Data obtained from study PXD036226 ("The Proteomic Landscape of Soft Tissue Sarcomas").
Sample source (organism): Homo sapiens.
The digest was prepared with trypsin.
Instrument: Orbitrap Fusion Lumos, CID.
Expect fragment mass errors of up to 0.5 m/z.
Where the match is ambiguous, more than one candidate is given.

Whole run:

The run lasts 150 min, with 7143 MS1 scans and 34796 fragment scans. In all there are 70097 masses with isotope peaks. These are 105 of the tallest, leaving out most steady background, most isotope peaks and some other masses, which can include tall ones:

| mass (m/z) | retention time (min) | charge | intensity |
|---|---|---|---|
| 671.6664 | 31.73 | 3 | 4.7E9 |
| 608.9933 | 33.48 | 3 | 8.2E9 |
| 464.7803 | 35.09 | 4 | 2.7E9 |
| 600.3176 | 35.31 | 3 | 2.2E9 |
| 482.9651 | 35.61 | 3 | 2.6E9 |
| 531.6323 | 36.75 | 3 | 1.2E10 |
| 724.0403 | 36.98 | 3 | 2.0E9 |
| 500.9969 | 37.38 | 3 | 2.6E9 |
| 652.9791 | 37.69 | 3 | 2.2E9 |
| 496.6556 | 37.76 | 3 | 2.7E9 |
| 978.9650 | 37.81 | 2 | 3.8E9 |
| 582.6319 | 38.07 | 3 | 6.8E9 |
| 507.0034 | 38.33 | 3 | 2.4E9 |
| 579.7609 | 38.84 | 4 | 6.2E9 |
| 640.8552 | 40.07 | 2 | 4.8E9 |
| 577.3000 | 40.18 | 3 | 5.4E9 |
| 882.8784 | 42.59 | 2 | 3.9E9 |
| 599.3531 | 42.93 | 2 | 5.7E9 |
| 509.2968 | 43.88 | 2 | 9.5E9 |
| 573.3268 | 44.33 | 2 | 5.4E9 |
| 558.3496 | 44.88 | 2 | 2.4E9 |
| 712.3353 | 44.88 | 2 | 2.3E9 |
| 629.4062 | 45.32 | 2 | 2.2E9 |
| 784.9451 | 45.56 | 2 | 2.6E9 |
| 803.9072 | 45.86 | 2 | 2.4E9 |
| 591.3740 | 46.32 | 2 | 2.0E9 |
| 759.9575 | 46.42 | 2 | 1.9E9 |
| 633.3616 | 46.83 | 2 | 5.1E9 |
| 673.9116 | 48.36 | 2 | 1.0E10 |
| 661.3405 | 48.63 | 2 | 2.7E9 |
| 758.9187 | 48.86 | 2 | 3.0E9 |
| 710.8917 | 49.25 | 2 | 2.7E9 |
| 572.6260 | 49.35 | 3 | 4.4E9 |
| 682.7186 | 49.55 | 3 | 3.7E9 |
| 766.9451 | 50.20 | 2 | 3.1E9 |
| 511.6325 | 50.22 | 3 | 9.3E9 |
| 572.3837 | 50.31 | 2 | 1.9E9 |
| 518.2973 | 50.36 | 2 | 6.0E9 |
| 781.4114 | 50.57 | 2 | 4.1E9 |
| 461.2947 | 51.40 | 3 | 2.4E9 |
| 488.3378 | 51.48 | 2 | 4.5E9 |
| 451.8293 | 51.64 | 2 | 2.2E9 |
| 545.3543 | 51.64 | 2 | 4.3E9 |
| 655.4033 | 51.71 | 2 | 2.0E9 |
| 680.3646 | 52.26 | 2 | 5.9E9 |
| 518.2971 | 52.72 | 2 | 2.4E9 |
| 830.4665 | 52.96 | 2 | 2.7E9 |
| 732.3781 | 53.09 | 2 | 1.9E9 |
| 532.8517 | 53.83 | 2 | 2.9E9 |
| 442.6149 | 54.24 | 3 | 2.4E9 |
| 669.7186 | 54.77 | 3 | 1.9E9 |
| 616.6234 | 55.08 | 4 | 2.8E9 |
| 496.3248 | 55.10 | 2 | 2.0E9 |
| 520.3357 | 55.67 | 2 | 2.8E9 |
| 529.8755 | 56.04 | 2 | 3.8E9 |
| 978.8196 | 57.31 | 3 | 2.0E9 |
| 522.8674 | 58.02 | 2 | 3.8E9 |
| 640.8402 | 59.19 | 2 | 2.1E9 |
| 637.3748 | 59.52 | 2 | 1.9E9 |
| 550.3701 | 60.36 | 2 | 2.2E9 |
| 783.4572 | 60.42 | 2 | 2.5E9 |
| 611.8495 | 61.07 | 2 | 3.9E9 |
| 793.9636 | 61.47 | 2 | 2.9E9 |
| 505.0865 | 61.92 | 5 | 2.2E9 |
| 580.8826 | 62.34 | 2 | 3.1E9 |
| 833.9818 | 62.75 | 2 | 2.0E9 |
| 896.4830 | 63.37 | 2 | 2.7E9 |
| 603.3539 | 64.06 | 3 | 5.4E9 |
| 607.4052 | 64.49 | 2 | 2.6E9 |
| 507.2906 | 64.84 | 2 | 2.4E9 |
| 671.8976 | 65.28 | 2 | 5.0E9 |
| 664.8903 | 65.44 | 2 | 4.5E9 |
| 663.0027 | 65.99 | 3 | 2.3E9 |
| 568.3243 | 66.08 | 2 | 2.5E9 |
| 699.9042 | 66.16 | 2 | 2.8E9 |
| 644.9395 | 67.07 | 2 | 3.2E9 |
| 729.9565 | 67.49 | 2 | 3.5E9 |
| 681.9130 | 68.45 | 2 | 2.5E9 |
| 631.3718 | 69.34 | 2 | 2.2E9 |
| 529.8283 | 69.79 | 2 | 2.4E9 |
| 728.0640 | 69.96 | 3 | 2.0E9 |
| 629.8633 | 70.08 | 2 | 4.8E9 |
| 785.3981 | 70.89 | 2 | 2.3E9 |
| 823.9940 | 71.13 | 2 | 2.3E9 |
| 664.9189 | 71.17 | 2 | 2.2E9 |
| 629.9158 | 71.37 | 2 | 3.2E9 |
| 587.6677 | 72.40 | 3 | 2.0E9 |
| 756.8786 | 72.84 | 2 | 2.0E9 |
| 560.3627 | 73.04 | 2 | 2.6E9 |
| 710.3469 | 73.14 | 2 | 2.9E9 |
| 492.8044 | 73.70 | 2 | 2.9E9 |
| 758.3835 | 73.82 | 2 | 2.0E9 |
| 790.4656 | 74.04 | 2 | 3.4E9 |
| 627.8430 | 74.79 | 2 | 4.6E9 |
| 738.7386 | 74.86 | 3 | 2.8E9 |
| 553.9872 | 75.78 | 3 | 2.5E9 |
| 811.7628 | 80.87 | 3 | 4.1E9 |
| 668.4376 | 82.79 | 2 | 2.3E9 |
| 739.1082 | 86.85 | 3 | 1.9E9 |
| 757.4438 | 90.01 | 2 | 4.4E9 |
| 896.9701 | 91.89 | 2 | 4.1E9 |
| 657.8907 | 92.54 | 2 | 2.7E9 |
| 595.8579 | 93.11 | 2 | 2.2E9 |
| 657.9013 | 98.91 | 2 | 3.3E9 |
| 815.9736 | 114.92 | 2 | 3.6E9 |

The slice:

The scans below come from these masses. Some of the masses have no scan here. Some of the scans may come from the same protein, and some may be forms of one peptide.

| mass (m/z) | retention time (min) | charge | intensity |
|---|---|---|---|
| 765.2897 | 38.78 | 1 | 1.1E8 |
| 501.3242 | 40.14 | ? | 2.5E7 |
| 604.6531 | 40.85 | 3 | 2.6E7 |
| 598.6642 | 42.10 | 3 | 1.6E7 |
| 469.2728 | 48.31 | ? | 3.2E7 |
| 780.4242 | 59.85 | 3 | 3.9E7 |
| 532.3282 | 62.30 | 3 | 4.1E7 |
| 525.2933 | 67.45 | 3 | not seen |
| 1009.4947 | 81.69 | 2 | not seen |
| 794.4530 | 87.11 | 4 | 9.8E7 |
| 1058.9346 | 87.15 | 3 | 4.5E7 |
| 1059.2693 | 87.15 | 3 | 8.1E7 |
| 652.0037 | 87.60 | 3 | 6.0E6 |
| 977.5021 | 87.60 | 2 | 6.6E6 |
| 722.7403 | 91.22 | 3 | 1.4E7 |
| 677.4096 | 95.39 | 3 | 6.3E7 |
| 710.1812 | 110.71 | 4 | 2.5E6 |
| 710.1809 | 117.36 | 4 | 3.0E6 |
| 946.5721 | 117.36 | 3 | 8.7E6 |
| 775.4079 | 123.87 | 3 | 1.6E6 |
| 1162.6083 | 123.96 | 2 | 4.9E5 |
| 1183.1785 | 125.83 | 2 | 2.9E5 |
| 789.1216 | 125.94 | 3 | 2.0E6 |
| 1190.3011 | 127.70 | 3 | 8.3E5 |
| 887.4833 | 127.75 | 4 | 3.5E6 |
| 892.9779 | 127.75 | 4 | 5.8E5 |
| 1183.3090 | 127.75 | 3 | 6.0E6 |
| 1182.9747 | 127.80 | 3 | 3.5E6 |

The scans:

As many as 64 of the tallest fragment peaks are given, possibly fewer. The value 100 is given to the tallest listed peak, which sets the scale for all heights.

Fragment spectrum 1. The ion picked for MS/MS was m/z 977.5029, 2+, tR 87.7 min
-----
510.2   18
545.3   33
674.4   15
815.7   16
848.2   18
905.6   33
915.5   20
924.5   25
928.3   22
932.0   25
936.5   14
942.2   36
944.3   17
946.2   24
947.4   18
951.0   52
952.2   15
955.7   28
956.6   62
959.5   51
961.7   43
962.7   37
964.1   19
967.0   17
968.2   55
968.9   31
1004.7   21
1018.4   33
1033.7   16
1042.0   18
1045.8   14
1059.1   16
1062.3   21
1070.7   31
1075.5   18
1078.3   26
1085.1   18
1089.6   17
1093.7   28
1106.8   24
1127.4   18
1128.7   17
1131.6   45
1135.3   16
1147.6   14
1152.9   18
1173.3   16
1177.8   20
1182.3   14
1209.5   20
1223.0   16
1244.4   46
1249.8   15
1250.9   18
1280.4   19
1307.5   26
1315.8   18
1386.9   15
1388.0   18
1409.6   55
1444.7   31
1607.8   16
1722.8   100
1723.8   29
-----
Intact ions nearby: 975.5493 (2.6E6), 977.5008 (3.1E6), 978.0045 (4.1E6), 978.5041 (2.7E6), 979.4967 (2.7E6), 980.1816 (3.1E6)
First choice: [+229.1629]-TVDEAC[+57.0215]LLLAEYN[+0.9840]GR (prob. 0.98)
From: Regulation of nuclear pre-mRNA domain-containing protein 1B (RPRD1B, Q9NQG5)
Fragment assignments:
-----
510.2   18 <y4+>
545.3   33 <b3+>
674.4   15 <b4+>
815.7   16 <?>
848.2   18 <?>
905.6   33 <b6+>
915.5   20 <?>
924.5   25 <?>
928.3   22 <?>
932.0   25 <?>
936.5   14 <y8+>
942.2   36 <?>
944.3   17 <?>
946.2   24 <?>
947.4   18 <?>
951.0   52 <?>
952.2   15 <?>
955.7   28 <?>
956.6   62 <?>
959.5   51 <?>
961.7   43 <?>
962.7   37 <?>
964.1   19 <?>
967.0   17 <?>
968.2   55 <prec-H2O++>
968.9   31 <?>
1004.7   21 <?>
1018.4   33 <b7+>
1033.7   16 <?>
1042.0   18 <?>
1045.8   14 <?>
1059.1   16 <?>
1062.3   21 <?>
1070.7   31 <?>
1075.5   18 <?>
1078.3   26 <?>
1085.1   18 <?>
1089.6   17 <?>
1093.7   28 <?>
1106.8   24 <?>
1127.4   18 <?>
1128.7   17 <?>
1131.6   45 <b8+>
1135.3   16 <?>
1147.6   14 <?>
1152.9   18 <?>
1173.3   16 <?>
1177.8   20 <?>
1182.3   14 <?>
1209.5   20 <y10+>
1223.0   16 <?>
1244.4   46 <?>
1249.8   15 <?>
1250.9   18 <?>
1280.4   19 <?>
1307.5   26 <?>
1315.8   18 <b10+>
1386.9   15 <?>
1388.0   18 <?>
1409.6   55 <y12+>
1444.7   31 <b11+>
1607.8   16 <b12+>
1722.8   100 <b13+>
1723.8   29 <b13+ isotope>
-----

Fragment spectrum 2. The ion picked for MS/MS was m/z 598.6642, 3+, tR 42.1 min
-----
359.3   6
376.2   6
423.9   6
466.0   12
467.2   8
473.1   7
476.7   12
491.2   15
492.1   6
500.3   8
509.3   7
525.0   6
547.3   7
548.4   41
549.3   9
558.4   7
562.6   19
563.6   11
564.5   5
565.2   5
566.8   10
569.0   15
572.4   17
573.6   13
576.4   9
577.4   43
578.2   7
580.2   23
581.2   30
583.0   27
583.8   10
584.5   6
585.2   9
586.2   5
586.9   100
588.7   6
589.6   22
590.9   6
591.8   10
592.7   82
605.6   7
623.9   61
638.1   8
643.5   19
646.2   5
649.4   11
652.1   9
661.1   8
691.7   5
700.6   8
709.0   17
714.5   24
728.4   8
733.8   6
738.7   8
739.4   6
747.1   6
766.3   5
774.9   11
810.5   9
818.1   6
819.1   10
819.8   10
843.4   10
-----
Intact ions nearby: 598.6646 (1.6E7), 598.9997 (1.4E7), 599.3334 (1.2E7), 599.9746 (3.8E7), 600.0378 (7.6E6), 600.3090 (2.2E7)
First choice: [+229.1629]-ATAEQISSQTGN[+0.9840]K[+229.1629] (prob. 0.98)
From: 2,4-dienoyl-CoA reductase [(3E)-enoyl-CoA-producing], mitochondrial (DECR1, Q16698)
Fragment assignments:
-----
359.3   6 <y1-NH3+>
376.2   6 <y1+>
423.9   6 <?>
466.0   12 <b7++>
467.2   8 <?>
473.1   7 <?>
476.7   12 <?>
491.2   15 <y2+>
492.1   6 <y2+ isotope>
500.3   8 <?>
509.3   7 <?>
525.0   6 <?>
547.3   7 <?>
548.4   41 <y3+>
549.3   9 <y3+ isotope>
558.4   7 <?>
562.6   19 <?>
563.6   11 <?>
564.5   5 <?>
565.2   5 <?>
566.8   10 <?>
569.0   15 <?>
572.4   17 <?>
573.6   13 <?>
576.4   9 <?>
577.4   43 <?>
578.2   7 <?>
580.2   23 <?>
581.2   30 <?>
583.0   27 <?>
583.8   10 <?>
584.5   6 <?>
585.2   9 <?>
586.2   5 <?>
586.9   100 <?>
588.7   6 <?>
589.6   22 <?>
590.9   6 <?>
591.8   10 <?>
592.7   82 <prec-H2O+++>
605.6   7 <?>
623.9   61 <b10++>
638.1   8 <?>
643.5   19 <?>
646.2   5 <?>
649.4   11 <y4+>
652.1   9 <?>
661.1   8 <?>
691.7   5 <?>
700.6   8 <?>
709.0   17 <?>
714.5   24 <?>
728.4   8 <?>
733.8   6 <?>
738.7   8 <?>
739.4   6 <?>
747.1   6 <?>
766.3   5 <?>
774.9   11 <?>
810.5   9 <?>
818.1   6 <?>
819.1   10 <?>
819.8   10 <?>
843.4   10 <b6+>
-----

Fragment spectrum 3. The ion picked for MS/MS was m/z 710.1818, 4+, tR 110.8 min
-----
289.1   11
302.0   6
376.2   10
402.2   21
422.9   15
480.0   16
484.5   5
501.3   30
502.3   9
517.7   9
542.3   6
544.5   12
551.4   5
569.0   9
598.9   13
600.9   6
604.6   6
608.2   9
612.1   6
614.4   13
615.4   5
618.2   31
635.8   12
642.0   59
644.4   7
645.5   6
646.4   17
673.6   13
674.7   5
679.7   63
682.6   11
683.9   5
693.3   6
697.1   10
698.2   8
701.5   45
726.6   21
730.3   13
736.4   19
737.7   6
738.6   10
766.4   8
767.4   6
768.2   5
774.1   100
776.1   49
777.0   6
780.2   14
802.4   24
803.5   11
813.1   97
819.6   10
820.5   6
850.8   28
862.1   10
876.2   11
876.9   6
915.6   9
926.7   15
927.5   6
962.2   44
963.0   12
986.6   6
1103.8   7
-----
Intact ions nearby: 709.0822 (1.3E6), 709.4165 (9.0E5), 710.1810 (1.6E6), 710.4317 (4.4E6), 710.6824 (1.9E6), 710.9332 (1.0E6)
First choice: not identified

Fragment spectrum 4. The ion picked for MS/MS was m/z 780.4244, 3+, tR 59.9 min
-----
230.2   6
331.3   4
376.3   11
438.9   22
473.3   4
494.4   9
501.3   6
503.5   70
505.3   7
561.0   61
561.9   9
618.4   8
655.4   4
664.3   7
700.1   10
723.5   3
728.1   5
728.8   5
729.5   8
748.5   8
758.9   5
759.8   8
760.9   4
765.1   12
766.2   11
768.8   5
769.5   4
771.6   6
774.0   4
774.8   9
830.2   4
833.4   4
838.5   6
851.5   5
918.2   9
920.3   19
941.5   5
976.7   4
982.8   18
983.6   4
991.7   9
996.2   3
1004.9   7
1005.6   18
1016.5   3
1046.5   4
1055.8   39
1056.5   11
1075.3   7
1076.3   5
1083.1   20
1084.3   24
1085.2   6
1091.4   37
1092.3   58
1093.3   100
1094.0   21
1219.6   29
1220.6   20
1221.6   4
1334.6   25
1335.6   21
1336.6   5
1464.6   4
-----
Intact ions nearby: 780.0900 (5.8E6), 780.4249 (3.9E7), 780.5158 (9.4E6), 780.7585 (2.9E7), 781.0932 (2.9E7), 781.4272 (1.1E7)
First choice: [+229.1629]-TGLYNYYDDE[+14.0157]K[+229.1629]EK[+229.1629] (prob. 0.75) or [+229.1629]-TGLYNYYDDEK[+229.1629]E[+14.0157]K[+229.1629] (prob. 0.10)
Localization is not certain.
From: Serpin H1 (SERPINH1, P50454)
Fragment assignments for the first candidate:
-----
230.2   6 <?>
331.3   4 <b1+>
376.3   11 <y1+>
438.9   22 <?>
473.3   4 <a3+>
494.4   9 <?>
501.3   6 <b3+>
503.5   70 <y4++>
505.3   7 <y2+>
561.0   61 <y5++>
561.9   9 <?>
618.4   8 <y6++>
655.4   4 <?>
664.3   7 <b4+>
700.1   10 <y7++>
723.5   3 <?>
728.1   5 <?>
728.8   5 <?>
729.5   8 <?>
748.5   8 <?>
758.9   5 <?>
759.8   8 <?>
760.9   4 <?>
765.1   12 <?>
766.2   11 <?>
768.8   5 <?>
769.5   4 <?>
771.6   6 <?>
774.0   4 <?>
774.8   9 <?>
830.2   4 <?>
833.4   4 <?>
838.5   6 <y9++>
851.5   5 <?>
918.2   9 <b11++>
920.3   19 <y10++>
941.5   5 <b6+>
976.7   4 <y11++>
982.8   18 <b12++>
983.6   4 <?>
991.7   9 <?>
996.2   3 <?>
1004.9   7 <y12++>
1005.6   18 <y4+>
1016.5   3 <?>
1046.5   4 <?>
1055.8   39 <?>
1056.5   11 <?>
1075.3   7 <?>
1076.3   5 <?>
1083.1   20 <?>
1084.3   24 <?>
1085.2   6 <?>
1091.4   37 <?>
1092.3   58 <?>
1093.3   100 <?>
1094.0   21 <?>
1219.6   29 <b8+>
1220.6   20 <b8+ isotope>
1221.6   4 <?>
1334.6   25 <b9+>
1335.6   21 <b9+ isotope>
1336.6   5 <?>
1464.6   4 <?>
-----

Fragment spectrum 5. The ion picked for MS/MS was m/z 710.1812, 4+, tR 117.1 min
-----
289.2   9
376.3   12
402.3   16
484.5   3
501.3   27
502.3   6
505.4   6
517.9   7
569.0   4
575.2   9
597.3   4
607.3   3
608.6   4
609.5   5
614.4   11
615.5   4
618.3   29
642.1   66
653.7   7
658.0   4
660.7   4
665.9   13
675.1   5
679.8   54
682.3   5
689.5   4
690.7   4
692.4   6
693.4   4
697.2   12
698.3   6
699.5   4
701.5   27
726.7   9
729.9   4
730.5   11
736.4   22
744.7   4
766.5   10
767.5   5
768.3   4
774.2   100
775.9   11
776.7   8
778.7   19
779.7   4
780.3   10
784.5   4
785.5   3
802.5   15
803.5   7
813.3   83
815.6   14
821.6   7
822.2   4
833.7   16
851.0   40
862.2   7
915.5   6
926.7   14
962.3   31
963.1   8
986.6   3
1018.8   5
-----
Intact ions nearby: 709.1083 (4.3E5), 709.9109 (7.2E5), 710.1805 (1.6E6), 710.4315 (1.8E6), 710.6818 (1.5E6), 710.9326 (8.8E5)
First choice: none found

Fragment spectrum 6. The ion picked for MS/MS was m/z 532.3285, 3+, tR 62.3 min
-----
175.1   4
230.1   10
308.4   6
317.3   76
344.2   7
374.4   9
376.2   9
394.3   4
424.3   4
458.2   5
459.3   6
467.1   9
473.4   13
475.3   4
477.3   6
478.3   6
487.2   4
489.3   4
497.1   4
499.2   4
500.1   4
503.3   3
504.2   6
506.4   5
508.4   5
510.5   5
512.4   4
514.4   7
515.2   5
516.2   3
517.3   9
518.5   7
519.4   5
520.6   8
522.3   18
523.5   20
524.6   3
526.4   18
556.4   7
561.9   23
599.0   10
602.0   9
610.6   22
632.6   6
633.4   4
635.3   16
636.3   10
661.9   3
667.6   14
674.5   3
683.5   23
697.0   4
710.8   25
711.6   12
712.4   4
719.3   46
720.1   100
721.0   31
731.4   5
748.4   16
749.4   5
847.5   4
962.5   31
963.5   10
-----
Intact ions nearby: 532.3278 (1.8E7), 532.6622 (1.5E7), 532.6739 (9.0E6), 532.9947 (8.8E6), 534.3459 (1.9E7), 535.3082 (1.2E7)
First choice: unassigned

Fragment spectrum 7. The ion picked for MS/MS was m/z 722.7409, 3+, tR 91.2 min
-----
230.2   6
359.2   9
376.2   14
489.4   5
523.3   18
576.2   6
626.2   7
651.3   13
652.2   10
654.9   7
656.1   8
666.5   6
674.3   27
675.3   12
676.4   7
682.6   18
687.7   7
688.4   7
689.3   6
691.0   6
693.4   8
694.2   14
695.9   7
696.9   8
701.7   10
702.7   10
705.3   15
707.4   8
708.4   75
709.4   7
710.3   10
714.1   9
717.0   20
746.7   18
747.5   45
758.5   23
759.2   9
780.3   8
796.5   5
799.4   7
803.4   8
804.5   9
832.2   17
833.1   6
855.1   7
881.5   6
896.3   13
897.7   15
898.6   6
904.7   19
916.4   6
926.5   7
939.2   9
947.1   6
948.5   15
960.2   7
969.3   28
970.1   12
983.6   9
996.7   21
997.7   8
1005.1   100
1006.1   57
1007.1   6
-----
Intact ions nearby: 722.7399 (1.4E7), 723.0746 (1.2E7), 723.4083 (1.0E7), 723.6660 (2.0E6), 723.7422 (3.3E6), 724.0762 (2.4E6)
First choice: [+229.1629]-EVTDEIVK[+229.1629]E[+14.0157]FMTPR (prob. 0.80)
From: Tryptophan--tRNA ligase, cytoplasmic (WARS1, P23381), if the peptide is right
Fragment assignments:
-----
230.2   6 <?>
359.2   9 <b1+>
376.2   14 <?>
489.4   5 <?>
523.3   18 <?>
576.2   6 <y7++>
626.2   7 <?>
651.3   13 <y5+>
652.2   10 <?>
654.9   7 <?>
656.1   8 <?>
666.5   6 <?>
674.3   27 <b4+>
675.3   12 <b4+ isotope>
676.4   7 <?>
682.6   18 <y9++>
687.7   7 <?>
688.4   7 <?>
689.3   6 <?>
691.0   6 <?>
693.4   8 <?>
694.2   14 <?>
695.9   7 <?>
696.9   8 <?>
701.7   10 <?>
702.7   10 <?>
705.3   15 <?>
707.4   8 <?>
708.4   75 <?>
709.4   7 <?>
710.3   10 <?>
714.1   9 <?>
717.0   20 <prec-H2O+++>
746.7   18 <?>
747.5   45 <?>
758.5   23 <b9++>
759.2   9 <?>
780.3   8 <?>
796.5   5 <?>
799.4   7 <?>
803.4   8 <b5+>
804.5   9 <y11++>
832.2   17 <b10++>
833.1   6 <?>
855.1   7 <y12++>
881.5   6 <?>
896.3   13 <?>
897.7   15 <b11++>
898.6   6 <?>
904.7   19 <y13++>
916.4   6 <b6+>
926.5   7 <?>
939.2   9 <b12-H2O++>
947.1   6 <?>
948.5   15 <b12++>
960.2   7 <?>
969.3   28 <?>
970.1   12 <?>
983.6   9 <?>
996.7   21 <b13++>
997.7   8 <?>
1005.1   100 <?>
1006.1   57 <?>
1007.1   6 <?>
-----

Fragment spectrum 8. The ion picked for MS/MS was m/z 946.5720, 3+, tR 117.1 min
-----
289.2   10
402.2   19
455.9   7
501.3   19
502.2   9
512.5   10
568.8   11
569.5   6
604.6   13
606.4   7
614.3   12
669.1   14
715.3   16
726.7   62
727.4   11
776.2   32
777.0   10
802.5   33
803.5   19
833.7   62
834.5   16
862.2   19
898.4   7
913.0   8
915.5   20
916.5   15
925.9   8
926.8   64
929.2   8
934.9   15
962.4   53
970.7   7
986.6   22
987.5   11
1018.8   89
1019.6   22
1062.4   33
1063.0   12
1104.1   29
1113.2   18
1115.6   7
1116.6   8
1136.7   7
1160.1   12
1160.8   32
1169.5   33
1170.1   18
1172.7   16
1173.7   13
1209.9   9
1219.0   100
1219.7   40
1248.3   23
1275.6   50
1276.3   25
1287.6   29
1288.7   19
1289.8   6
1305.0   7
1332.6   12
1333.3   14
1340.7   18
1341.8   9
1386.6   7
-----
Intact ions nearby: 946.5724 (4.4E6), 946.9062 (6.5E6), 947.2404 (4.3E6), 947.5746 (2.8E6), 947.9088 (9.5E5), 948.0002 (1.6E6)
First choice: no confident match

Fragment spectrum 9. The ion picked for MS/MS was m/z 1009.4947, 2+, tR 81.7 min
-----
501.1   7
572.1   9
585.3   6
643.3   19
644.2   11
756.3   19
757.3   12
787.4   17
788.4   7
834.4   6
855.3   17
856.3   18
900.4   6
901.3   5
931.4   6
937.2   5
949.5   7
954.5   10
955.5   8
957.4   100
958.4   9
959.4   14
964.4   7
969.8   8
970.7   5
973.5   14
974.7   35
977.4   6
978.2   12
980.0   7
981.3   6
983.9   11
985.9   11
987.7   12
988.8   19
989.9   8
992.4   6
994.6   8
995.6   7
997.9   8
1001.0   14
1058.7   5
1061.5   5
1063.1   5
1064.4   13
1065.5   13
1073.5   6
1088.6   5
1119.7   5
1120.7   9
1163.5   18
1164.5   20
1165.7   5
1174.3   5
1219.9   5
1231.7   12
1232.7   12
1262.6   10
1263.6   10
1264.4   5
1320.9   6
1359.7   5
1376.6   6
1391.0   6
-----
First choice: [+229.1629]-DSYESYGNSRSAPPTR selected as M+2 (prob. 0.45)
From: RNA-binding motif protein, X chromosome (RBMX, P38159), if the peptide is right
Fragment assignments:
-----
501.1   7 <?>
572.1   9 <?>
585.3   6 <?>
643.3   19 <?>
644.2   11 <?>
756.3   19 <?>
757.3   12 <?>
787.4   17 <?>
788.4   7 <?>
834.4   6 <?>
855.3   17 <?>
856.3   18 <?>
900.4   6 <?>
901.3   5 <?>
931.4   6 <?>
937.2   5 <?>
949.5   7 <?>
954.5   10 <?>
955.5   8 <?>
957.4   100 <?>
958.4   9 <?>
959.4   14 <?>
964.4   7 <?>
969.8   8 <?>
970.7   5 <?>
973.5   14 <?>
974.7   35 <b6+>
977.4   6 <?>
978.2   12 <?>
980.0   7 <?>
981.3   6 <?>
983.9   11 <?>
985.9   11 <y9+>
987.7   12 <?>
988.8   19 <?>
989.9   8 <?>
992.4   6 <?>
994.6   8 <?>
995.6   7 <?>
997.9   8 <?>
1001.0   14 <?>
1058.7   5 <?>
1061.5   5 <?>
1063.1   5 <?>
1064.4   13 <?>
1065.5   13 <?>
1073.5   6 <?>
1088.6   5 <?>
1119.7   5 <?>
1120.7   9 <?>
1163.5   18 <?>
1164.5   20 <?>
1165.7   5 <?>
1174.3   5 <?>
1219.9   5 <?>
1231.7   12 <?>
1232.7   12 <b9+>
1262.6   10 <?>
1263.6   10 <?>
1264.4   5 <?>
1320.9   6 <?>
1359.7   5 <?>
1376.6   6 <?>
1391.0   6 <?>
-----

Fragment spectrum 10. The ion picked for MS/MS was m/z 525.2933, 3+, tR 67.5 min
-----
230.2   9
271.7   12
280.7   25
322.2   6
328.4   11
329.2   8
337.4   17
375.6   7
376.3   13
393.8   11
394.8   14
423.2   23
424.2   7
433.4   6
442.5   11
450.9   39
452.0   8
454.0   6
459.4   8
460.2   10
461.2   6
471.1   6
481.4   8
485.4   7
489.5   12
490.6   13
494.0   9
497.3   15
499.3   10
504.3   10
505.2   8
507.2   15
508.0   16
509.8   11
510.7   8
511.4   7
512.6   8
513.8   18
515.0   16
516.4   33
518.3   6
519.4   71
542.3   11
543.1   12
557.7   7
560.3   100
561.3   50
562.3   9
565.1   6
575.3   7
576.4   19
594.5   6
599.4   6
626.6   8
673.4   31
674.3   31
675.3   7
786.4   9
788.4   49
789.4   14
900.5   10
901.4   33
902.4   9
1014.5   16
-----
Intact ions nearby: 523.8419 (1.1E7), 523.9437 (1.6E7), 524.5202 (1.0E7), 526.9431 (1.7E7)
First choice: [+229.1629]-DN[+0.9840]TINLIHTFR (prob. 0.95)
From: Actin-related protein 2/3 complex subunit 2 (ARPC2, O15144)
Fragment assignments:
-----
230.2   9 <?>
271.7   12 <?>
280.7   25 <y4++>
322.2   6 <y2+>
328.4   11 <?>
329.2   8 <?>
337.4   17 <y5++>
375.6   7 <?>
376.3   13 <?>
393.8   11 <y6++>
394.8   14 <b5++>
423.2   23 <y3+>
424.2   7 <y3+ isotope>
433.4   6 <?>
442.5   11 <?>
450.9   39 <y7++>
452.0   8 <?>
454.0   6 <?>
459.4   8 <?>
460.2   10 <b2+>
461.2   6 <?>
471.1   6 <?>
481.4   8 <?>
485.4   7 <?>
489.5   12 <?>
490.6   13 <?>
494.0   9 <?>
497.3   15 <?>
499.3   10 <?>
504.3   10 <?>
505.2   8 <?>
507.2   15 <y8++>
508.0   16 <b7++>
509.8   11 <?>
510.7   8 <?>
511.4   7 <?>
512.6   8 <?>
513.8   18 <?>
515.0   16 <?>
516.4   33 <?>
518.3   6 <?>
519.4   71 <prec-H2O+++>
542.3   11 <y4-H2O+>
543.1   12 <b3-H2O+ or y4-NH3+>
557.7   7 <y9++>
560.3   100 <y4+>
561.3   50 <?>
562.3   9 <?>
565.1   6 <?>
575.3   7 <?>
576.4   19 <b8++>
594.5   6 <?>
599.4   6 <?>
626.6   8 <?>
673.4   31 <y5+>
674.3   31 <b4+>
675.3   7 <b4+ isotope>
786.4   9 <y6+>
788.4   49 <b5+>
789.4   14 <b5+ isotope>
900.5   10 <y7+>
901.4   33 <b6+>
902.4   9 <b6+ isotope>
1014.5   16 <b7+>
-----

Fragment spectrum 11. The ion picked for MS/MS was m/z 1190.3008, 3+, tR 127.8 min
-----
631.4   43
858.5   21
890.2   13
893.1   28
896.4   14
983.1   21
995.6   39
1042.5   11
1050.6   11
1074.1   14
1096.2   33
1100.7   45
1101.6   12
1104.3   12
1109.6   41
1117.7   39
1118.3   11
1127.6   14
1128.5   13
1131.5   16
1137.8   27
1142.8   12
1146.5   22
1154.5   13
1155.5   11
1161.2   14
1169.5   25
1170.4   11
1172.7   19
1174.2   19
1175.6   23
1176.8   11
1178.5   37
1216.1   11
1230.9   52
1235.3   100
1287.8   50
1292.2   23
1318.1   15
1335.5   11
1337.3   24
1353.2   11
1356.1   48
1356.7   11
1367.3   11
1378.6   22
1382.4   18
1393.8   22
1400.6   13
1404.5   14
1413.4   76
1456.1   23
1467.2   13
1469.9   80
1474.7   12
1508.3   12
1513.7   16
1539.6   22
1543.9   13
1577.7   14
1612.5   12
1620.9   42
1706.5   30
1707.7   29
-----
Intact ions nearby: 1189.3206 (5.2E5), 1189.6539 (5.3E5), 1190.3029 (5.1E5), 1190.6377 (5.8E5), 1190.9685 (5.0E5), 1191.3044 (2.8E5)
First choice: not identified

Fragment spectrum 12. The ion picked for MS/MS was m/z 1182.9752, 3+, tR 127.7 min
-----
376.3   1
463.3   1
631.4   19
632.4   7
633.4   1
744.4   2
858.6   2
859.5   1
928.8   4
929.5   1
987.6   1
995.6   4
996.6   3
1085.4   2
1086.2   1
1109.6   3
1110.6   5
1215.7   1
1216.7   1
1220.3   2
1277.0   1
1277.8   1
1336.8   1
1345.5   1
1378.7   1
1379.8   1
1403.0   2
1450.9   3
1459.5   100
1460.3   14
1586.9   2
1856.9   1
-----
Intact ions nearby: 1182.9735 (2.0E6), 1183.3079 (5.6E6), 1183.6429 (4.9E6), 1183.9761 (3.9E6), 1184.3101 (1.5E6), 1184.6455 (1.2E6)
First choice: [+229.1629]-VYGSFLVNPESGYNVSLLYDLENLPASK[+229.1629] (prob. 0.90)
From: Actin-related protein 2/3 complex subunit 2 (ARPC2, O15144)
Fragment assignments:
-----
376.3   1 <y1+>
463.3   1 <y2+>
631.4   19 <y4+>
632.4   7 <y4+ isotope>
633.4   1 <?>
744.4   2 <y5+>
858.6   2 <y6+>
859.5   1 <y6+ isotope>
928.8   4 <b15++>
929.5   1 <?>
987.6   1 <y7+>
995.6   4 <b7+>
996.6   3 <b7+ isotope>
1085.4   2 <?>
1086.2   1 <?>
1109.6   3 <b8+>
1110.6   5 <?>
1215.7   1 <y9+>
1216.7   1 <y9+ isotope>
1220.3   2 <?>
1277.0   1 <?>
1277.8   1 <?>
1336.8   1 <?>
1345.5   1 <?>
1378.7   1 <y10+>
1379.8   1 <y10+ isotope>
1403.0   2 <?>
1450.9   3 <?>
1459.5   100 <?>
1460.3   14 <?>
1586.9   2 <?>
1856.9   1 <?>
-----

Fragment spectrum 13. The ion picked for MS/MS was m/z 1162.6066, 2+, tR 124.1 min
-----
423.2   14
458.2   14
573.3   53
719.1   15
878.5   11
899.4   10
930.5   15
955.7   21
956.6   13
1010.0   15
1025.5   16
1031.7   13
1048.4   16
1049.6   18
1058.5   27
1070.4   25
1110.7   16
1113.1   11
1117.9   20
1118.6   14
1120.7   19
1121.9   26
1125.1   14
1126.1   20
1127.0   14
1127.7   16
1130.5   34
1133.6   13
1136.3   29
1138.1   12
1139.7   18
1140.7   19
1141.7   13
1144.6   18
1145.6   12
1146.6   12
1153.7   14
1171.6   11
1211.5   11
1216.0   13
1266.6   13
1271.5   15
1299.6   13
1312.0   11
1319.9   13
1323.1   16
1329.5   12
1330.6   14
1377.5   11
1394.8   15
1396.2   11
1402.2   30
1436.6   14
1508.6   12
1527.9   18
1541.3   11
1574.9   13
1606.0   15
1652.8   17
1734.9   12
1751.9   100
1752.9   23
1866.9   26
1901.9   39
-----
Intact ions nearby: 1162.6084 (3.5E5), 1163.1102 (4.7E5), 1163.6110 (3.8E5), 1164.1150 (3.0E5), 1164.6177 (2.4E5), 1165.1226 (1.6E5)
First choice: [+229.1629]-LDDGWNQIQFNLLDFTR (prob. 0.99)
From: Cilia- and flagella-associated protein 20 (CFAP20, Q9Y6A4)
Fragment assignments:
-----
423.2   14 <y3+>
458.2   14 <b2+>
573.3   53 <b3+>
719.1   15 <?>
878.5   11 <y7+>
899.4   10 <?>
930.5   15 <b6+>
955.7   21 <?>
956.6   13 <?>
1010.0   15 <?>
1025.5   16 <y8+>
1031.7   13 <?>
1048.4   16 <?>
1049.6   18 <?>
1058.5   27 <b7+>
1070.4   25 <?>
1110.7   16 <?>
1113.1   11 <?>
1117.9   20 <?>
1118.6   14 <?>
1120.7   19 <?>
1121.9   26 <?>
1125.1   14 <?>
1126.1   20 <?>
1127.0   14 <?>
1127.7   16 <?>
1130.5   34 <?>
1133.6   13 <?>
1136.3   29 <?>
1138.1   12 <?>
1139.7   18 <?>
1140.7   19 <?>
1141.7   13 <?>
1144.6   18 <?>
1145.6   12 <?>
1146.6   12 <?>
1153.7   14 <?>
1171.6   11 <b8+>
1211.5   11 <?>
1216.0   13 <?>
1266.6   13 <y10+>
1271.5   15 <?>
1299.6   13 <b9+>
1312.0   11 <?>
1319.9   13 <?>
1323.1   16 <?>
1329.5   12 <?>
1330.6   14 <?>
1377.5   11 <?>
1394.8   15 <y11+>
1396.2   11 <?>
1402.2   30 <?>
1436.6   14 <?>
1508.6   12 <y12+>
1527.9   18 <?>
1541.3   11 <?>
1574.9   13 <?>
1606.0   15 <?>
1652.8   17 <?>
1734.9   12 <?>
1751.9   100 <y14+>
1752.9   23 <y14+ isotope>
1866.9   26 <y15+>
1901.9   39 <b14+>
-----

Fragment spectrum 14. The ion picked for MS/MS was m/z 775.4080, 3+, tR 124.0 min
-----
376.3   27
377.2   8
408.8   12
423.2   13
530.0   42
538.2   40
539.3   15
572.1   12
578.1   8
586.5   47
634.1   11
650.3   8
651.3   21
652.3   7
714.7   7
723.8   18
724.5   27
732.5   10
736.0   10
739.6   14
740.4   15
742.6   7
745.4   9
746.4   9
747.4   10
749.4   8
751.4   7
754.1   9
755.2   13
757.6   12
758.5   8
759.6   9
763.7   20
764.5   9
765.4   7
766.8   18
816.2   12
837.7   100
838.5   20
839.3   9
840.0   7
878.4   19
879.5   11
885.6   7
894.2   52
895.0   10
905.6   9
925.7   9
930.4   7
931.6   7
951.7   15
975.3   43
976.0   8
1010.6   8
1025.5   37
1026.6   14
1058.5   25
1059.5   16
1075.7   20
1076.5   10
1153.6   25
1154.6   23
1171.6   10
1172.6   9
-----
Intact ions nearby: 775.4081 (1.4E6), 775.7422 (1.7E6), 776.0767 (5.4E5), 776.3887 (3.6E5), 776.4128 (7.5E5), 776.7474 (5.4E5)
The same neutral mass as scan 13, at another charge and at about the same time. The peaks in common include that scan's b6+, b7+, b8+, y3+, y7+ and y8+.
First choice: [+229.1629]-LDDGWNQIQFNLLDFTR (prob. 0.99)
From: Cilia- and flagella-associated protein 20 (CFAP20, Q9Y6A4)
Fragment assignments:
-----
376.3   27 <?>
377.2   8 <?>
408.8   12 <?>
423.2   13 <y3+>
530.0   42 <b7++>
538.2   40 <y4+>
539.3   15 <y4+ isotope>
572.1   12 <?>
578.1   8 <?>
586.5   47 <b8++>
634.1   11 <y10++>
650.3   8 <b9++>
651.3   21 <y5+>
652.3   7 <y5+ isotope>
714.7   7 <?>
723.8   18 <b10++>
724.5   27 <?>
732.5   10 <?>
736.0   10 <?>
739.6   14 <?>
740.4   15 <?>
742.6   7 <?>
745.4   9 <?>
746.4   9 <?>
747.4   10 <y6-NH3+>
749.4   8 <?>
751.4   7 <?>
754.1   9 <?>
755.2   13 <y12++>
757.6   12 <?>
758.5   8 <?>
759.6   9 <?>
763.7   20 <?>
764.5   9 <y6+>
765.4   7 <?>
766.8   18 <?>
816.2   12 <?>
837.7   100 <b12++>
838.5   20 <?>
839.3   9 <?>
840.0   7 <?>
878.4   19 <y7+>
879.5   11 <y7+ isotope>
885.6   7 <?>
894.2   52 <b13++>
895.0   10 <?>
905.6   9 <?>
925.7   9 <?>
930.4   7 <b6+>
931.6   7 <?>
951.7   15 <b14++>
975.3   43 <?>
976.0   8 <?>
1010.6   8 <?>
1025.5   37 <y8+>
1026.6   14 <y8+ isotope>
1058.5   25 <b7+>
1059.5   16 <b7+ isotope>
1075.7   20 <b16++>
1076.5   10 <?>
1153.6   25 <y9+>
1154.6   23 <y9+ isotope>
1171.6   10 <b8+>
1172.6   9 <b8+ isotope>
-----

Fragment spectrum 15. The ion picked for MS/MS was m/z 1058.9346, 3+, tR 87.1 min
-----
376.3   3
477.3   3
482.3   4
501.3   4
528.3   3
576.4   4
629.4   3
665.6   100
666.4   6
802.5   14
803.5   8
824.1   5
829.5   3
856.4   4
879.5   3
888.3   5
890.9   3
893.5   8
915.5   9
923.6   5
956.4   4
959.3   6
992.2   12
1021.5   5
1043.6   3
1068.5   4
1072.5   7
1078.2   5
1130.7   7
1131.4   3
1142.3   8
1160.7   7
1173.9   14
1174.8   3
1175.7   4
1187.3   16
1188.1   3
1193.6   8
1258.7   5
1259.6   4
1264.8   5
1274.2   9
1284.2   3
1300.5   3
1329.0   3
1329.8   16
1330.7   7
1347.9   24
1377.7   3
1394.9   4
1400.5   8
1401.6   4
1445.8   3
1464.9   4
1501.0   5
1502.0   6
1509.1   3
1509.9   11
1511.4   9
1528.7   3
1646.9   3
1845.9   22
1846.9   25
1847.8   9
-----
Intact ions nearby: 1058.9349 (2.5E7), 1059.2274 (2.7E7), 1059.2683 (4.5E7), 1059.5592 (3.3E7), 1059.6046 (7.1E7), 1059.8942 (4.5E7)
First choice: [+229.1629]-SALQSINEWAAQTTDGK[+229.1629]LPEVTK[+229.1629] (prob. 0.99)
From: Serpin H1 (SERPINH1, P50454)
Fragment assignments:
-----
376.3   3 <y1+>
477.3   3 <y2+>
482.3   4 <?>
501.3   4 <b3+>
528.3   3 <?>
576.4   4 <y3+>
629.4   3 <b4+>
665.6   100 <y8++>
666.4   6 <?>
802.5   14 <y5+>
803.5   8 <y5+ isotope>
824.1   5 <y11++>
829.5   3 <b6+>
856.4   4 <?>
879.5   3 <?>
888.3   5 <?>
890.9   3 <?>
893.5   8 <?>
915.5   9 <y6+>
923.6   5 <?>
956.4   4 <?>
959.3   6 <y14++>
992.2   12 <?>
1021.5   5 <?>
1043.6   3 <?>
1068.5   4 <?>
1072.5   7 <b8+>
1078.2   5 <?>
1130.7   7 <b17++>
1131.4   3 <?>
1142.3   8 <?>
1160.7   7 <?>
1173.9   14 <y17++>
1174.8   3 <?>
1175.7   4 <?>
1187.3   16 <b18++>
1188.1   3 <?>
1193.6   8 <?>
1258.7   5 <b9+>
1259.6   4 <b9+ isotope>
1264.8   5 <y19-H2O++>
1274.2   9 <?>
1284.2   3 <?>
1300.5   3 <?>
1329.0   3 <?>
1329.8   16 <y8+>
1330.7   7 <y8+ isotope>
1347.9   24 <?>
1377.7   3 <?>
1394.9   4 <?>
1400.5   8 <?>
1401.6   4 <?>
1445.8   3 <?>
1464.9   4 <?>
1501.0   5 <?>
1502.0   6 <?>
1509.1   3 <?>
1509.9   11 <?>
1511.4   9 <?>
1528.7   3 <b12+>
1646.9   3 <y11+>
1845.9   22 <b15+>
1846.9   25 <b15+ isotope>
1847.8   9 <?>
-----

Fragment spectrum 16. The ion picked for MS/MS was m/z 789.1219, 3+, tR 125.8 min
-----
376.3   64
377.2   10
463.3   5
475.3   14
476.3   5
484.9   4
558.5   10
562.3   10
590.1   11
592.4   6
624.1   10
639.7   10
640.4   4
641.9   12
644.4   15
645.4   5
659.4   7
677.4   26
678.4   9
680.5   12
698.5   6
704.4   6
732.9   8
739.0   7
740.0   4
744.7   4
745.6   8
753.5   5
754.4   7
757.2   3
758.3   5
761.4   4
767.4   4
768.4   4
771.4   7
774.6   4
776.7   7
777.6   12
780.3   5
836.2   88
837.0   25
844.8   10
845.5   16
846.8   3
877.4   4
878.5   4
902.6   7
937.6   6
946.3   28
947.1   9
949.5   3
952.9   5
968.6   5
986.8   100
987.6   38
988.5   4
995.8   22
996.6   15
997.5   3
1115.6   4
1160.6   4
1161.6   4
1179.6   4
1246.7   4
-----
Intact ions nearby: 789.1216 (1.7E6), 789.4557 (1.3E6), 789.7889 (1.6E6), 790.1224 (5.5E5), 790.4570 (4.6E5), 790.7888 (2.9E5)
First choice: [+229.1629]-LMAVPNLFMLETVDSVK[+229.1629] (prob. 0.99)
From: Pyridoxal phosphate homeostasis protein (PLPBP, O94903)
Fragment assignments:
-----
376.3   64 <y1+>
377.2   10 <y1+ isotope>
463.3   5 <?>
475.3   14 <y2+>
476.3   5 <y2+ isotope>
484.9   4 <?>
558.5   10 <b8++>
562.3   10 <y3+>
590.1   11 <?>
592.4   6 <?>
624.1   10 <b9++>
639.7   10 <?>
640.4   4 <?>
641.9   12 <?>
644.4   15 <b4+>
645.4   5 <b4+ isotope>
659.4   7 <y4-H2O+>
677.4   26 <y4+>
678.4   9 <y4+ isotope>
680.5   12 <b10++>
698.5   6 <?>
704.4   6 <?>
732.9   8 <?>
739.0   7 <?>
740.0   4 <?>
744.7   4 <?>
745.6   8 <?>
753.5   5 <?>
754.4   7 <?>
757.2   3 <?>
758.3   5 <?>
761.4   4 <?>
767.4   4 <?>
768.4   4 <?>
771.4   7 <?>
774.6   4 <?>
776.7   7 <?>
777.6   12 <?>
780.3   5 <?>
836.2   88 <b13-H2O++>
837.0   25 <?>
844.8   10 <b13++>
845.5   16 <?>
846.8   3 <?>
877.4   4 <?>
878.5   4 <?>
902.6   7 <?>
937.6   6 <?>
946.3   28 <b15++ or y15++>
947.1   9 <?>
949.5   3 <?>
952.9   5 <?>
968.6   5 <b7+>
986.8   100 <b16-H2O++>
987.6   38 <?>
988.5   4 <?>
995.8   22 <b16++>
996.6   15 <?>
997.5   3 <?>
1115.6   4 <b8+>
1160.6   4 <?>
1161.6   4 <?>
1179.6   4 <?>
1246.7   4 <b9+>
-----

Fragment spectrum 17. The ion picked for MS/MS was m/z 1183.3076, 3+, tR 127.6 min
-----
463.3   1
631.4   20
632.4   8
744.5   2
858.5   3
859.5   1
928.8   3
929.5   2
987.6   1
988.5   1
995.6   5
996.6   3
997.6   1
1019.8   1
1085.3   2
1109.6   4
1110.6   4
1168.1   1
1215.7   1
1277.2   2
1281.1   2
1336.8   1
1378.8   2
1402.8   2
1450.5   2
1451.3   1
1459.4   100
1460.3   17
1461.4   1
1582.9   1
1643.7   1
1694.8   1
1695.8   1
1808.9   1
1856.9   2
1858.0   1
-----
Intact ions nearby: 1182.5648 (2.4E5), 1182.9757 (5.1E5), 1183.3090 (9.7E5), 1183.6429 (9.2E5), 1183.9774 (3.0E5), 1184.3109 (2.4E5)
Against scan 12, this peptide measures about 1.00 Da heavier. Shared peaks include that scan's b7+, y2+, y4+, y5+, y6+, y7+ and y10+.
First choice: [+229.1629]-VYGSFLVN[+0.9840]PESGYNVSLLYDLENLPASK[+229.1629] (prob. 0.75) or [+229.1629]-VYGSFLVNPESGYN[+0.9840]VSLLYDLENLPASK[+229.1629] (prob. 0.05)
Localization is not certain.
From: Actin-related protein 2/3 complex subunit 2 (ARPC2, O15144)
Fragment assignments for the first candidate:
-----
463.3   1 <y2+>
631.4   20 <y4+>
632.4   8 <y4+ isotope>
744.5   2 <y5+>
858.5   3 <y6+>
859.5   1 <y6+ isotope>
928.8   3 <?>
929.5   2 <?>
987.6   1 <y7+>
988.5   1 <y7+ isotope>
995.6   5 <b7+>
996.6   3 <b7+ isotope>
997.6   1 <?>
1019.8   1 <?>
1085.3   2 <?>
1109.6   4 <?>
1110.6   4 <b8+>
1168.1   1 <?>
1215.7   1 <?>
1277.2   2 <y21++>
1281.1   2 <?>
1336.8   1 <?>
1378.8   2 <y10+>
1402.8   2 <?>
1450.5   2 <b24-H2O++>
1451.3   1 <?>
1459.4   100 <b24++>
1460.3   17 <?>
1461.4   1 <?>
1582.9   1 <?>
1643.7   1 <?>
1694.8   1 <?>
1695.8   1 <?>
1808.9   1 <?>
1856.9   2 <?>
1858.0   1 <?>
-----

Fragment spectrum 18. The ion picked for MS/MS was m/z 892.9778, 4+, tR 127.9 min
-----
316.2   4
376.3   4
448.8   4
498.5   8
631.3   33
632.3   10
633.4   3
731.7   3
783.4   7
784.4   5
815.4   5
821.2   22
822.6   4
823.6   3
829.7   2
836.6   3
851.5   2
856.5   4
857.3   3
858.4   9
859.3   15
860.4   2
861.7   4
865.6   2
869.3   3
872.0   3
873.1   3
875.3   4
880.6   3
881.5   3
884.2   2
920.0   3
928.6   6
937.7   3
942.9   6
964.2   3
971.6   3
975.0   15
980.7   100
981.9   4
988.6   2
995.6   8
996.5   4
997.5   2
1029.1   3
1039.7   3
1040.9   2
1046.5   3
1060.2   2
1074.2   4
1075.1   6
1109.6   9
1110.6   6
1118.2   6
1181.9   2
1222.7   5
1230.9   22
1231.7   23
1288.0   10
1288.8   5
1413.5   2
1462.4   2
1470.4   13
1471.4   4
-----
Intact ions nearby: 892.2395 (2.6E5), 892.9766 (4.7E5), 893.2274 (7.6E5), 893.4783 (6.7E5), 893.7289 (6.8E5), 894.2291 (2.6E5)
First choice: [+229.1629]-VYGSFLVNPESGYNVSLLYDLENLPASK[+229.1629] + a sodium ion in place of a proton (+21.982 Da) (site open) (prob. 0.40)
From: Actin-related protein 2/3 complex subunit 2 (ARPC2, O15144), if the peptide is right
Fragment assignments:
-----
316.2   4 <y4++>
376.3   4 <y1+>
448.8   4 <?>
498.5   8 <?>
631.3   33 <y4+>
632.3   10 <y4+ isotope>
633.4   3 <?>
731.7   3 <?>
783.4   7 <b5+>
784.4   5 <?>
815.4   5 <?>
821.2   22 <?>
822.6   4 <?>
823.6   3 <?>
829.7   2 <?>
836.6   3 <?>
851.5   2 <?>
856.5   4 <?>
857.3   3 <?>
858.4   9 <y6+>
859.3   15 <?>
860.4   2 <?>
861.7   4 <?>
865.6   2 <?>
869.3   3 <?>
872.0   3 <?>
873.1   3 <?>
875.3   4 <?>
880.6   3 <?>
881.5   3 <?>
884.2   2 <?>
920.0   3 <?>
928.6   6 <b15++>
937.7   3 <?>
942.9   6 <?>
964.2   3 <y15++>
971.6   3 <?>
975.0   15 <?>
980.7   100 <?>
981.9   4 <?>
988.6   2 <?>
995.6   8 <b7+>
996.5   4 <b7+ isotope>
997.5   2 <?>
1029.1   3 <?>
1039.7   3 <?>
1040.9   2 <?>
1046.5   3 <?>
1060.2   2 <?>
1074.2   4 <y17++>
1075.1   6 <?>
1109.6   9 <b8+>
1110.6   6 <b8+ isotope>
1118.2   6 <?>
1181.9   2 <?>
1222.7   5 <?>
1230.9   22 <y20++>
1231.7   23 <?>
1288.0   10 <y21++>
1288.8   5 <?>
1413.5   2 <?>
1462.4   2 <?>
1470.4   13 <?>
1471.4   4 <?>
-----

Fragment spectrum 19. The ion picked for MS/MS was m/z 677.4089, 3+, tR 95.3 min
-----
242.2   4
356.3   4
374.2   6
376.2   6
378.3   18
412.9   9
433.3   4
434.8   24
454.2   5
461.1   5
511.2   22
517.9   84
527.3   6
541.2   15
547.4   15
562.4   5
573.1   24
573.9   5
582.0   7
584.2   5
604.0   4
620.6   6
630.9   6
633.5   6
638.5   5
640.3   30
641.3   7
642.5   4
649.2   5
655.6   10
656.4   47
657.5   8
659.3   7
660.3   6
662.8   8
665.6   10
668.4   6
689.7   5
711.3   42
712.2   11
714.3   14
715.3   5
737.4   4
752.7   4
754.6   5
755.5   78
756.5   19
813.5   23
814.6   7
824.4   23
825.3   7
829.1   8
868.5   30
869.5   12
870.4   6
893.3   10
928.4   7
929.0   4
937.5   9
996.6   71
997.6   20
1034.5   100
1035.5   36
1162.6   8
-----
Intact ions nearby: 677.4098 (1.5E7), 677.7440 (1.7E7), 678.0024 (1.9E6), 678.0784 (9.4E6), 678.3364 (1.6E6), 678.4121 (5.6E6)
First choice: [+229.1629]-ALIEVLQPLIAEHQAR (prob. 0.99)
From: Tryptophan--tRNA ligase, cytoplasmic (WARS1, P23381)
Fragment assignments:
-----
242.2   4 <?>
356.3   4 <?>
374.2   6 <y3+>
376.2   6 <?>
378.3   18 <b5++>
412.9   9 <y7++>
433.3   4 <?>
434.8   24 <b6++>
454.2   5 <?>
461.1   5 <?>
511.2   22 <y4+>
517.9   84 <y9++>
527.3   6 <b3+>
541.2   15 <?>
547.4   15 <b8++>
562.4   5 <?>
573.1   24 <?>
573.9   5 <?>
582.0   7 <y10++>
584.2   5 <?>
604.0   4 <b9++>
620.6   6 <?>
630.9   6 <?>
633.5   6 <?>
638.5   5 <?>
640.3   30 <y5+>
641.3   7 <y5+ isotope>
642.5   4 <?>
649.2   5 <?>
655.6   10 <?>
656.4   47 <b4+>
657.5   8 <b4+ isotope>
659.3   7 <?>
660.3   6 <?>
662.8   8 <?>
665.6   10 <?>
668.4   6 <?>
689.7   5 <?>
711.3   42 <y6+>
712.2   11 <y6+ isotope>
714.3   14 <?>
715.3   5 <?>
737.4   4 <b5-H2O+>
752.7   4 <?>
754.6   5 <?>
755.5   78 <b5+>
756.5   19 <b5+ isotope>
813.5   23 <?>
814.6   7 <?>
824.4   23 <y7+>
825.3   7 <y7+ isotope>
829.1   8 <b13++>
868.5   30 <b6+>
869.5   12 <b6+ isotope>
870.4   6 <?>
893.3   10 <b14++>
928.4   7 <?>
929.0   4 <?>
937.5   9 <y8+>
996.6   71 <b7+>
997.6   20 <b7+ isotope>
1034.5   100 <y9+>
1035.5   36 <y9+ isotope>
1162.6   8 <y10+>
-----

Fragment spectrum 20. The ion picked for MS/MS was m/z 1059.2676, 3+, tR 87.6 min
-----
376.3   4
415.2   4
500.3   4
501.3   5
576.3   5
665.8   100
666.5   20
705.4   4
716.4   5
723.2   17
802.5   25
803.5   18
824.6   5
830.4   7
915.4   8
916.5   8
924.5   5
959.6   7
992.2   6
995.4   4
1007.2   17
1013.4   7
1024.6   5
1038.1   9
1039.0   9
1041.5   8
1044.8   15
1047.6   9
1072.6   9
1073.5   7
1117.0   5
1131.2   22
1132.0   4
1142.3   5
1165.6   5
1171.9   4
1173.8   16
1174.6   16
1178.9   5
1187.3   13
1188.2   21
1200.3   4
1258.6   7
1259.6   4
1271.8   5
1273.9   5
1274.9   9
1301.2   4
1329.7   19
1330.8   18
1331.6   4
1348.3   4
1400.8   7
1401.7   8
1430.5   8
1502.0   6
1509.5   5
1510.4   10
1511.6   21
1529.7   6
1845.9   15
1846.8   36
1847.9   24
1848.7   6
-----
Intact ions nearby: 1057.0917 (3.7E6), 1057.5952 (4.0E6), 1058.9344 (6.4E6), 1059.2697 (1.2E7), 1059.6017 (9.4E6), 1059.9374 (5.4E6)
First choice: [+229.1629]-SALQSIN[+0.9840]EWAAQTTDGK[+229.1629]LPEVTK[+229.1629] (prob. 0.25) or [+229.1629]-SALQSINEWAAQ[+0.9840]TTDGK[+229.1629]LPEVTK[+229.1629] (prob. 0.10) or [+229.1629]-SALQSINEWAAQTTDGK[+229.1629]LPEVTK[+229.1629] selected as M+1 (prob. 0.10) or [+229.1629]-SALQ[+0.9840]SINEWAAQTTDGK[+229.1629]LPEVTK[+229.1629] (prob. 0.05)
From: Serpin H1 (SERPINH1, P50454), if the peptide is right
Fragment assignments for the first candidate:
-----
376.3   4 <y1+>
415.2   4 <?>
500.3   4 <?>
501.3   5 <b3+>
576.3   5 <y3+>
665.8   100 <b10++ or y8++>
666.5   20 <?>
705.4   4 <y4+>
716.4   5 <b5+>
723.2   17 <y9++>
802.5   25 <y5+>
803.5   18 <?>
824.6   5 <?>
830.4   7 <?>
915.4   8 <y6+>
916.5   8 <?>
924.5   5 <?>
959.6   7 <?>
992.2   6 <?>
995.4   4 <?>
1007.2   17 <?>
1013.4   7 <?>
1024.6   5 <?>
1038.1   9 <?>
1039.0   9 <?>
1041.5   8 <?>
1044.8   15 <?>
1047.6   9 <?>
1072.6   9 <?>
1073.5   7 <?>
1117.0   5 <?>
1131.2   22 <b17++>
1132.0   4 <?>
1142.3   5 <?>
1165.6   5 <?>
1171.9   4 <?>
1173.8   16 <y17++>
1174.6   16 <?>
1178.9   5 <?>
1187.3   13 <b18++>
1188.2   21 <?>
1200.3   4 <?>
1258.6   7 <?>
1259.6   4 <?>
1271.8   5 <?>
1273.9   5 <y19++>
1274.9   9 <?>
1301.2   4 <?>
1329.7   19 <y8+>
1330.8   18 <y8+ isotope>
1331.6   4 <?>
1348.3   4 <?>
1400.8   7 <b22++>
1401.7   8 <b11+>
1430.5   8 <?>
1502.0   6 <?>
1509.5   5 <?>
1510.4   10 <?>
1511.6   21 <b12-H2O+>
1529.7   6 <b12+>
1845.9   15 <y13+>
1846.8   36 <b15+>
1847.9   24 <b15+ isotope>
1848.7   6 <?>
-----

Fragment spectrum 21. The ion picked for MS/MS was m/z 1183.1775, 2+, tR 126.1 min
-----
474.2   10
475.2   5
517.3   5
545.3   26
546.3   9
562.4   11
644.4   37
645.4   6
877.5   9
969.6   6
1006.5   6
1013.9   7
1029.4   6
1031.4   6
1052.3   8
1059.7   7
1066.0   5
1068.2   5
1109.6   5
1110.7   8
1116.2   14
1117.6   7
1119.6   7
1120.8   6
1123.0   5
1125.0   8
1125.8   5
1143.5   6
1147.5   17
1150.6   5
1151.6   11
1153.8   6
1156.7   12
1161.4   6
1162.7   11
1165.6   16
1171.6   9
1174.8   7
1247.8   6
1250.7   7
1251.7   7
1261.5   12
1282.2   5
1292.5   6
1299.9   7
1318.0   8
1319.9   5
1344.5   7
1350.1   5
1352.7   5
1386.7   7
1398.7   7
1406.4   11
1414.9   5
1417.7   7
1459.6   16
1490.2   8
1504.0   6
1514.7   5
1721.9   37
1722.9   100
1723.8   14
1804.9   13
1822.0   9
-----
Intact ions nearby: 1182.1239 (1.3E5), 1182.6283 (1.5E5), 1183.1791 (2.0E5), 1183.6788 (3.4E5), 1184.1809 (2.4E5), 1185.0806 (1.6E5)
First choice: [+229.1629]-LMAVPNLFMLETVDSVK[+229.1629] (prob. 0.99)
From: Pyridoxal phosphate homeostasis protein (PLPBP, O94903)
Fragment assignments:
-----
474.2   10 <b2+>
475.2   5 <?>
517.3   5 <a3+>
545.3   26 <b3+>
546.3   9 <b3+ isotope>
562.4   11 <y3+>
644.4   37 <b4+>
645.4   6 <b4+ isotope>
877.5   9 <y6+>
969.6   6 <?>
1006.5   6 <y7+>
1013.9   7 <?>
1029.4   6 <?>
1031.4   6 <?>
1052.3   8 <?>
1059.7   7 <?>
1066.0   5 <?>
1068.2   5 <?>
1109.6   5 <?>
1110.7   8 <?>
1116.2   14 <?>
1117.6   7 <?>
1119.6   7 <y8+>
1120.8   6 <y8+ isotope>
1123.0   5 <?>
1125.0   8 <?>
1125.8   5 <?>
1143.5   6 <?>
1147.5   17 <?>
1150.6   5 <?>
1151.6   11 <?>
1153.8   6 <?>
1156.7   12 <?>
1161.4   6 <?>
1162.7   11 <?>
1165.6   16 <?>
1171.6   9 <?>
1174.8   7 <?>
1247.8   6 <?>
1250.7   7 <y9+>
1251.7   7 <?>
1261.5   12 <?>
1282.2   5 <?>
1292.5   6 <?>
1299.9   7 <?>
1318.0   8 <?>
1319.9   5 <?>
1344.5   7 <?>
1350.1   5 <?>
1352.7   5 <?>
1386.7   7 <?>
1398.7   7 <?>
1406.4   11 <?>
1414.9   5 <?>
1417.7   7 <?>
1459.6   16 <?>
1490.2   8 <?>
1504.0   6 <?>
1514.7   5 <?>
1721.9   37 <y13+>
1722.9   100 <?>
1723.8   14 <?>
1804.9   13 <?>
1822.0   9 <?>
-----

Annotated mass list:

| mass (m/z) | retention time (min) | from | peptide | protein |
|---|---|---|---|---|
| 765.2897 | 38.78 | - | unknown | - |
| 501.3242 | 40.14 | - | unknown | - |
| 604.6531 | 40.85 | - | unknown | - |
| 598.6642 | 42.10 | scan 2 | [+229.1629]-ATAEQISSQTGN[+0.9840]K[+229.1629] | DECR1 |
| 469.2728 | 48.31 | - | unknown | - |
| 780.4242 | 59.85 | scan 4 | [+229.1629]-TGLYNYYDDE[+14.0157]K[+229.1629]EK[+229.1629] (site uncertain) | SERPINH1 |
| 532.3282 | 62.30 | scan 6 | unknown | - |
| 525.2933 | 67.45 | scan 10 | [+229.1629]-DN[+0.9840]TINLIHTFR | ARPC2 |
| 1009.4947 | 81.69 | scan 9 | [+229.1629]-DSYESYGNSRSAPPTR selected as M+2 (only a guess) | RBMX, if the peptide is right |
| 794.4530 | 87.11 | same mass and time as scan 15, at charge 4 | [+229.1629]-SALQSINEWAAQTTDGK[+229.1629]LPEVTK[+229.1629] | SERPINH1 |
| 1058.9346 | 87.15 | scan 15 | [+229.1629]-SALQSINEWAAQTTDGK[+229.1629]LPEVTK[+229.1629] | SERPINH1 |
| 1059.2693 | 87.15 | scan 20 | [+229.1629]-SALQSIN[+0.9840]EWAAQTTDGK[+229.1629]LPEVTK[+229.1629] (only a guess) | SERPINH1, if the peptide is right |
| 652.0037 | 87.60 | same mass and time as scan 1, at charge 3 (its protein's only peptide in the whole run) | [+229.1629]-TVDEAC[+57.0215]LLLAEYN[+0.9840]GR | RPRD1B (rests on one peptide) |
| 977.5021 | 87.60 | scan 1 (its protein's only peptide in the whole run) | [+229.1629]-TVDEAC[+57.0215]LLLAEYN[+0.9840]GR | RPRD1B (rests on one peptide) |
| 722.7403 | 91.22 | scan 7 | [+229.1629]-EVTDEIVK[+229.1629]E[+14.0157]FMTPR (uncertain) | WARS1, if the peptide is right |
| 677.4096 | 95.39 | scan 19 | [+229.1629]-ALIEVLQPLIAEHQAR | WARS1 |
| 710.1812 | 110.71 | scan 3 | unknown | - |
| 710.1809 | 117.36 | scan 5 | unknown | - |
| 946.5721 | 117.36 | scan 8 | unknown | - |
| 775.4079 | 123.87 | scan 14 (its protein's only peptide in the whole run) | [+229.1629]-LDDGWNQIQFNLLDFTR | CFAP20 (rests on one peptide) |
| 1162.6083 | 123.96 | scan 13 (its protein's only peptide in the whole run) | [+229.1629]-LDDGWNQIQFNLLDFTR | CFAP20 (rests on one peptide) |
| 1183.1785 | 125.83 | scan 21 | [+229.1629]-LMAVPNLFMLETVDSVK[+229.1629] | PLPBP |
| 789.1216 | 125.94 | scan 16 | [+229.1629]-LMAVPNLFMLETVDSVK[+229.1629] | PLPBP |
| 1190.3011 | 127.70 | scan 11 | unknown | - |
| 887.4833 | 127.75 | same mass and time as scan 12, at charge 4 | [+229.1629]-VYGSFLVNPESGYNVSLLYDLENLPASK[+229.1629] | ARPC2 |
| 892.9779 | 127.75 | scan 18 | [+229.1629]-VYGSFLVNPESGYNVSLLYDLENLPASK[+229.1629] with a sodium ion in place of a proton (+21.982 Da); the site is not settled (only a guess) | ARPC2, if the peptide is right |
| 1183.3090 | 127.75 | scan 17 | [+229.1629]-VYGSFLVN[+0.9840]PESGYNVSLLYDLENLPASK[+229.1629] (site uncertain) | ARPC2 |
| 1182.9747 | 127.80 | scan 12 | [+229.1629]-VYGSFLVNPESGYNVSLLYDLENLPASK[+229.1629] | ARPC2 |

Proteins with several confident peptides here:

- Scans 4 and 15: 2 peptides of Serpin H1 (SERPINH1, P50454). These scans cover residues 168-190 and 240-252 of its 418 residues. Scan 20 may belong here too.
- Scans 10, 12 and 17: 2 peptides of Actin-related protein 2/3 complex subunit 2 (ARPC2, O15144). These scans cover residues 79-106 and 238-248 of its 300 residues. Scan 18 may belong here too.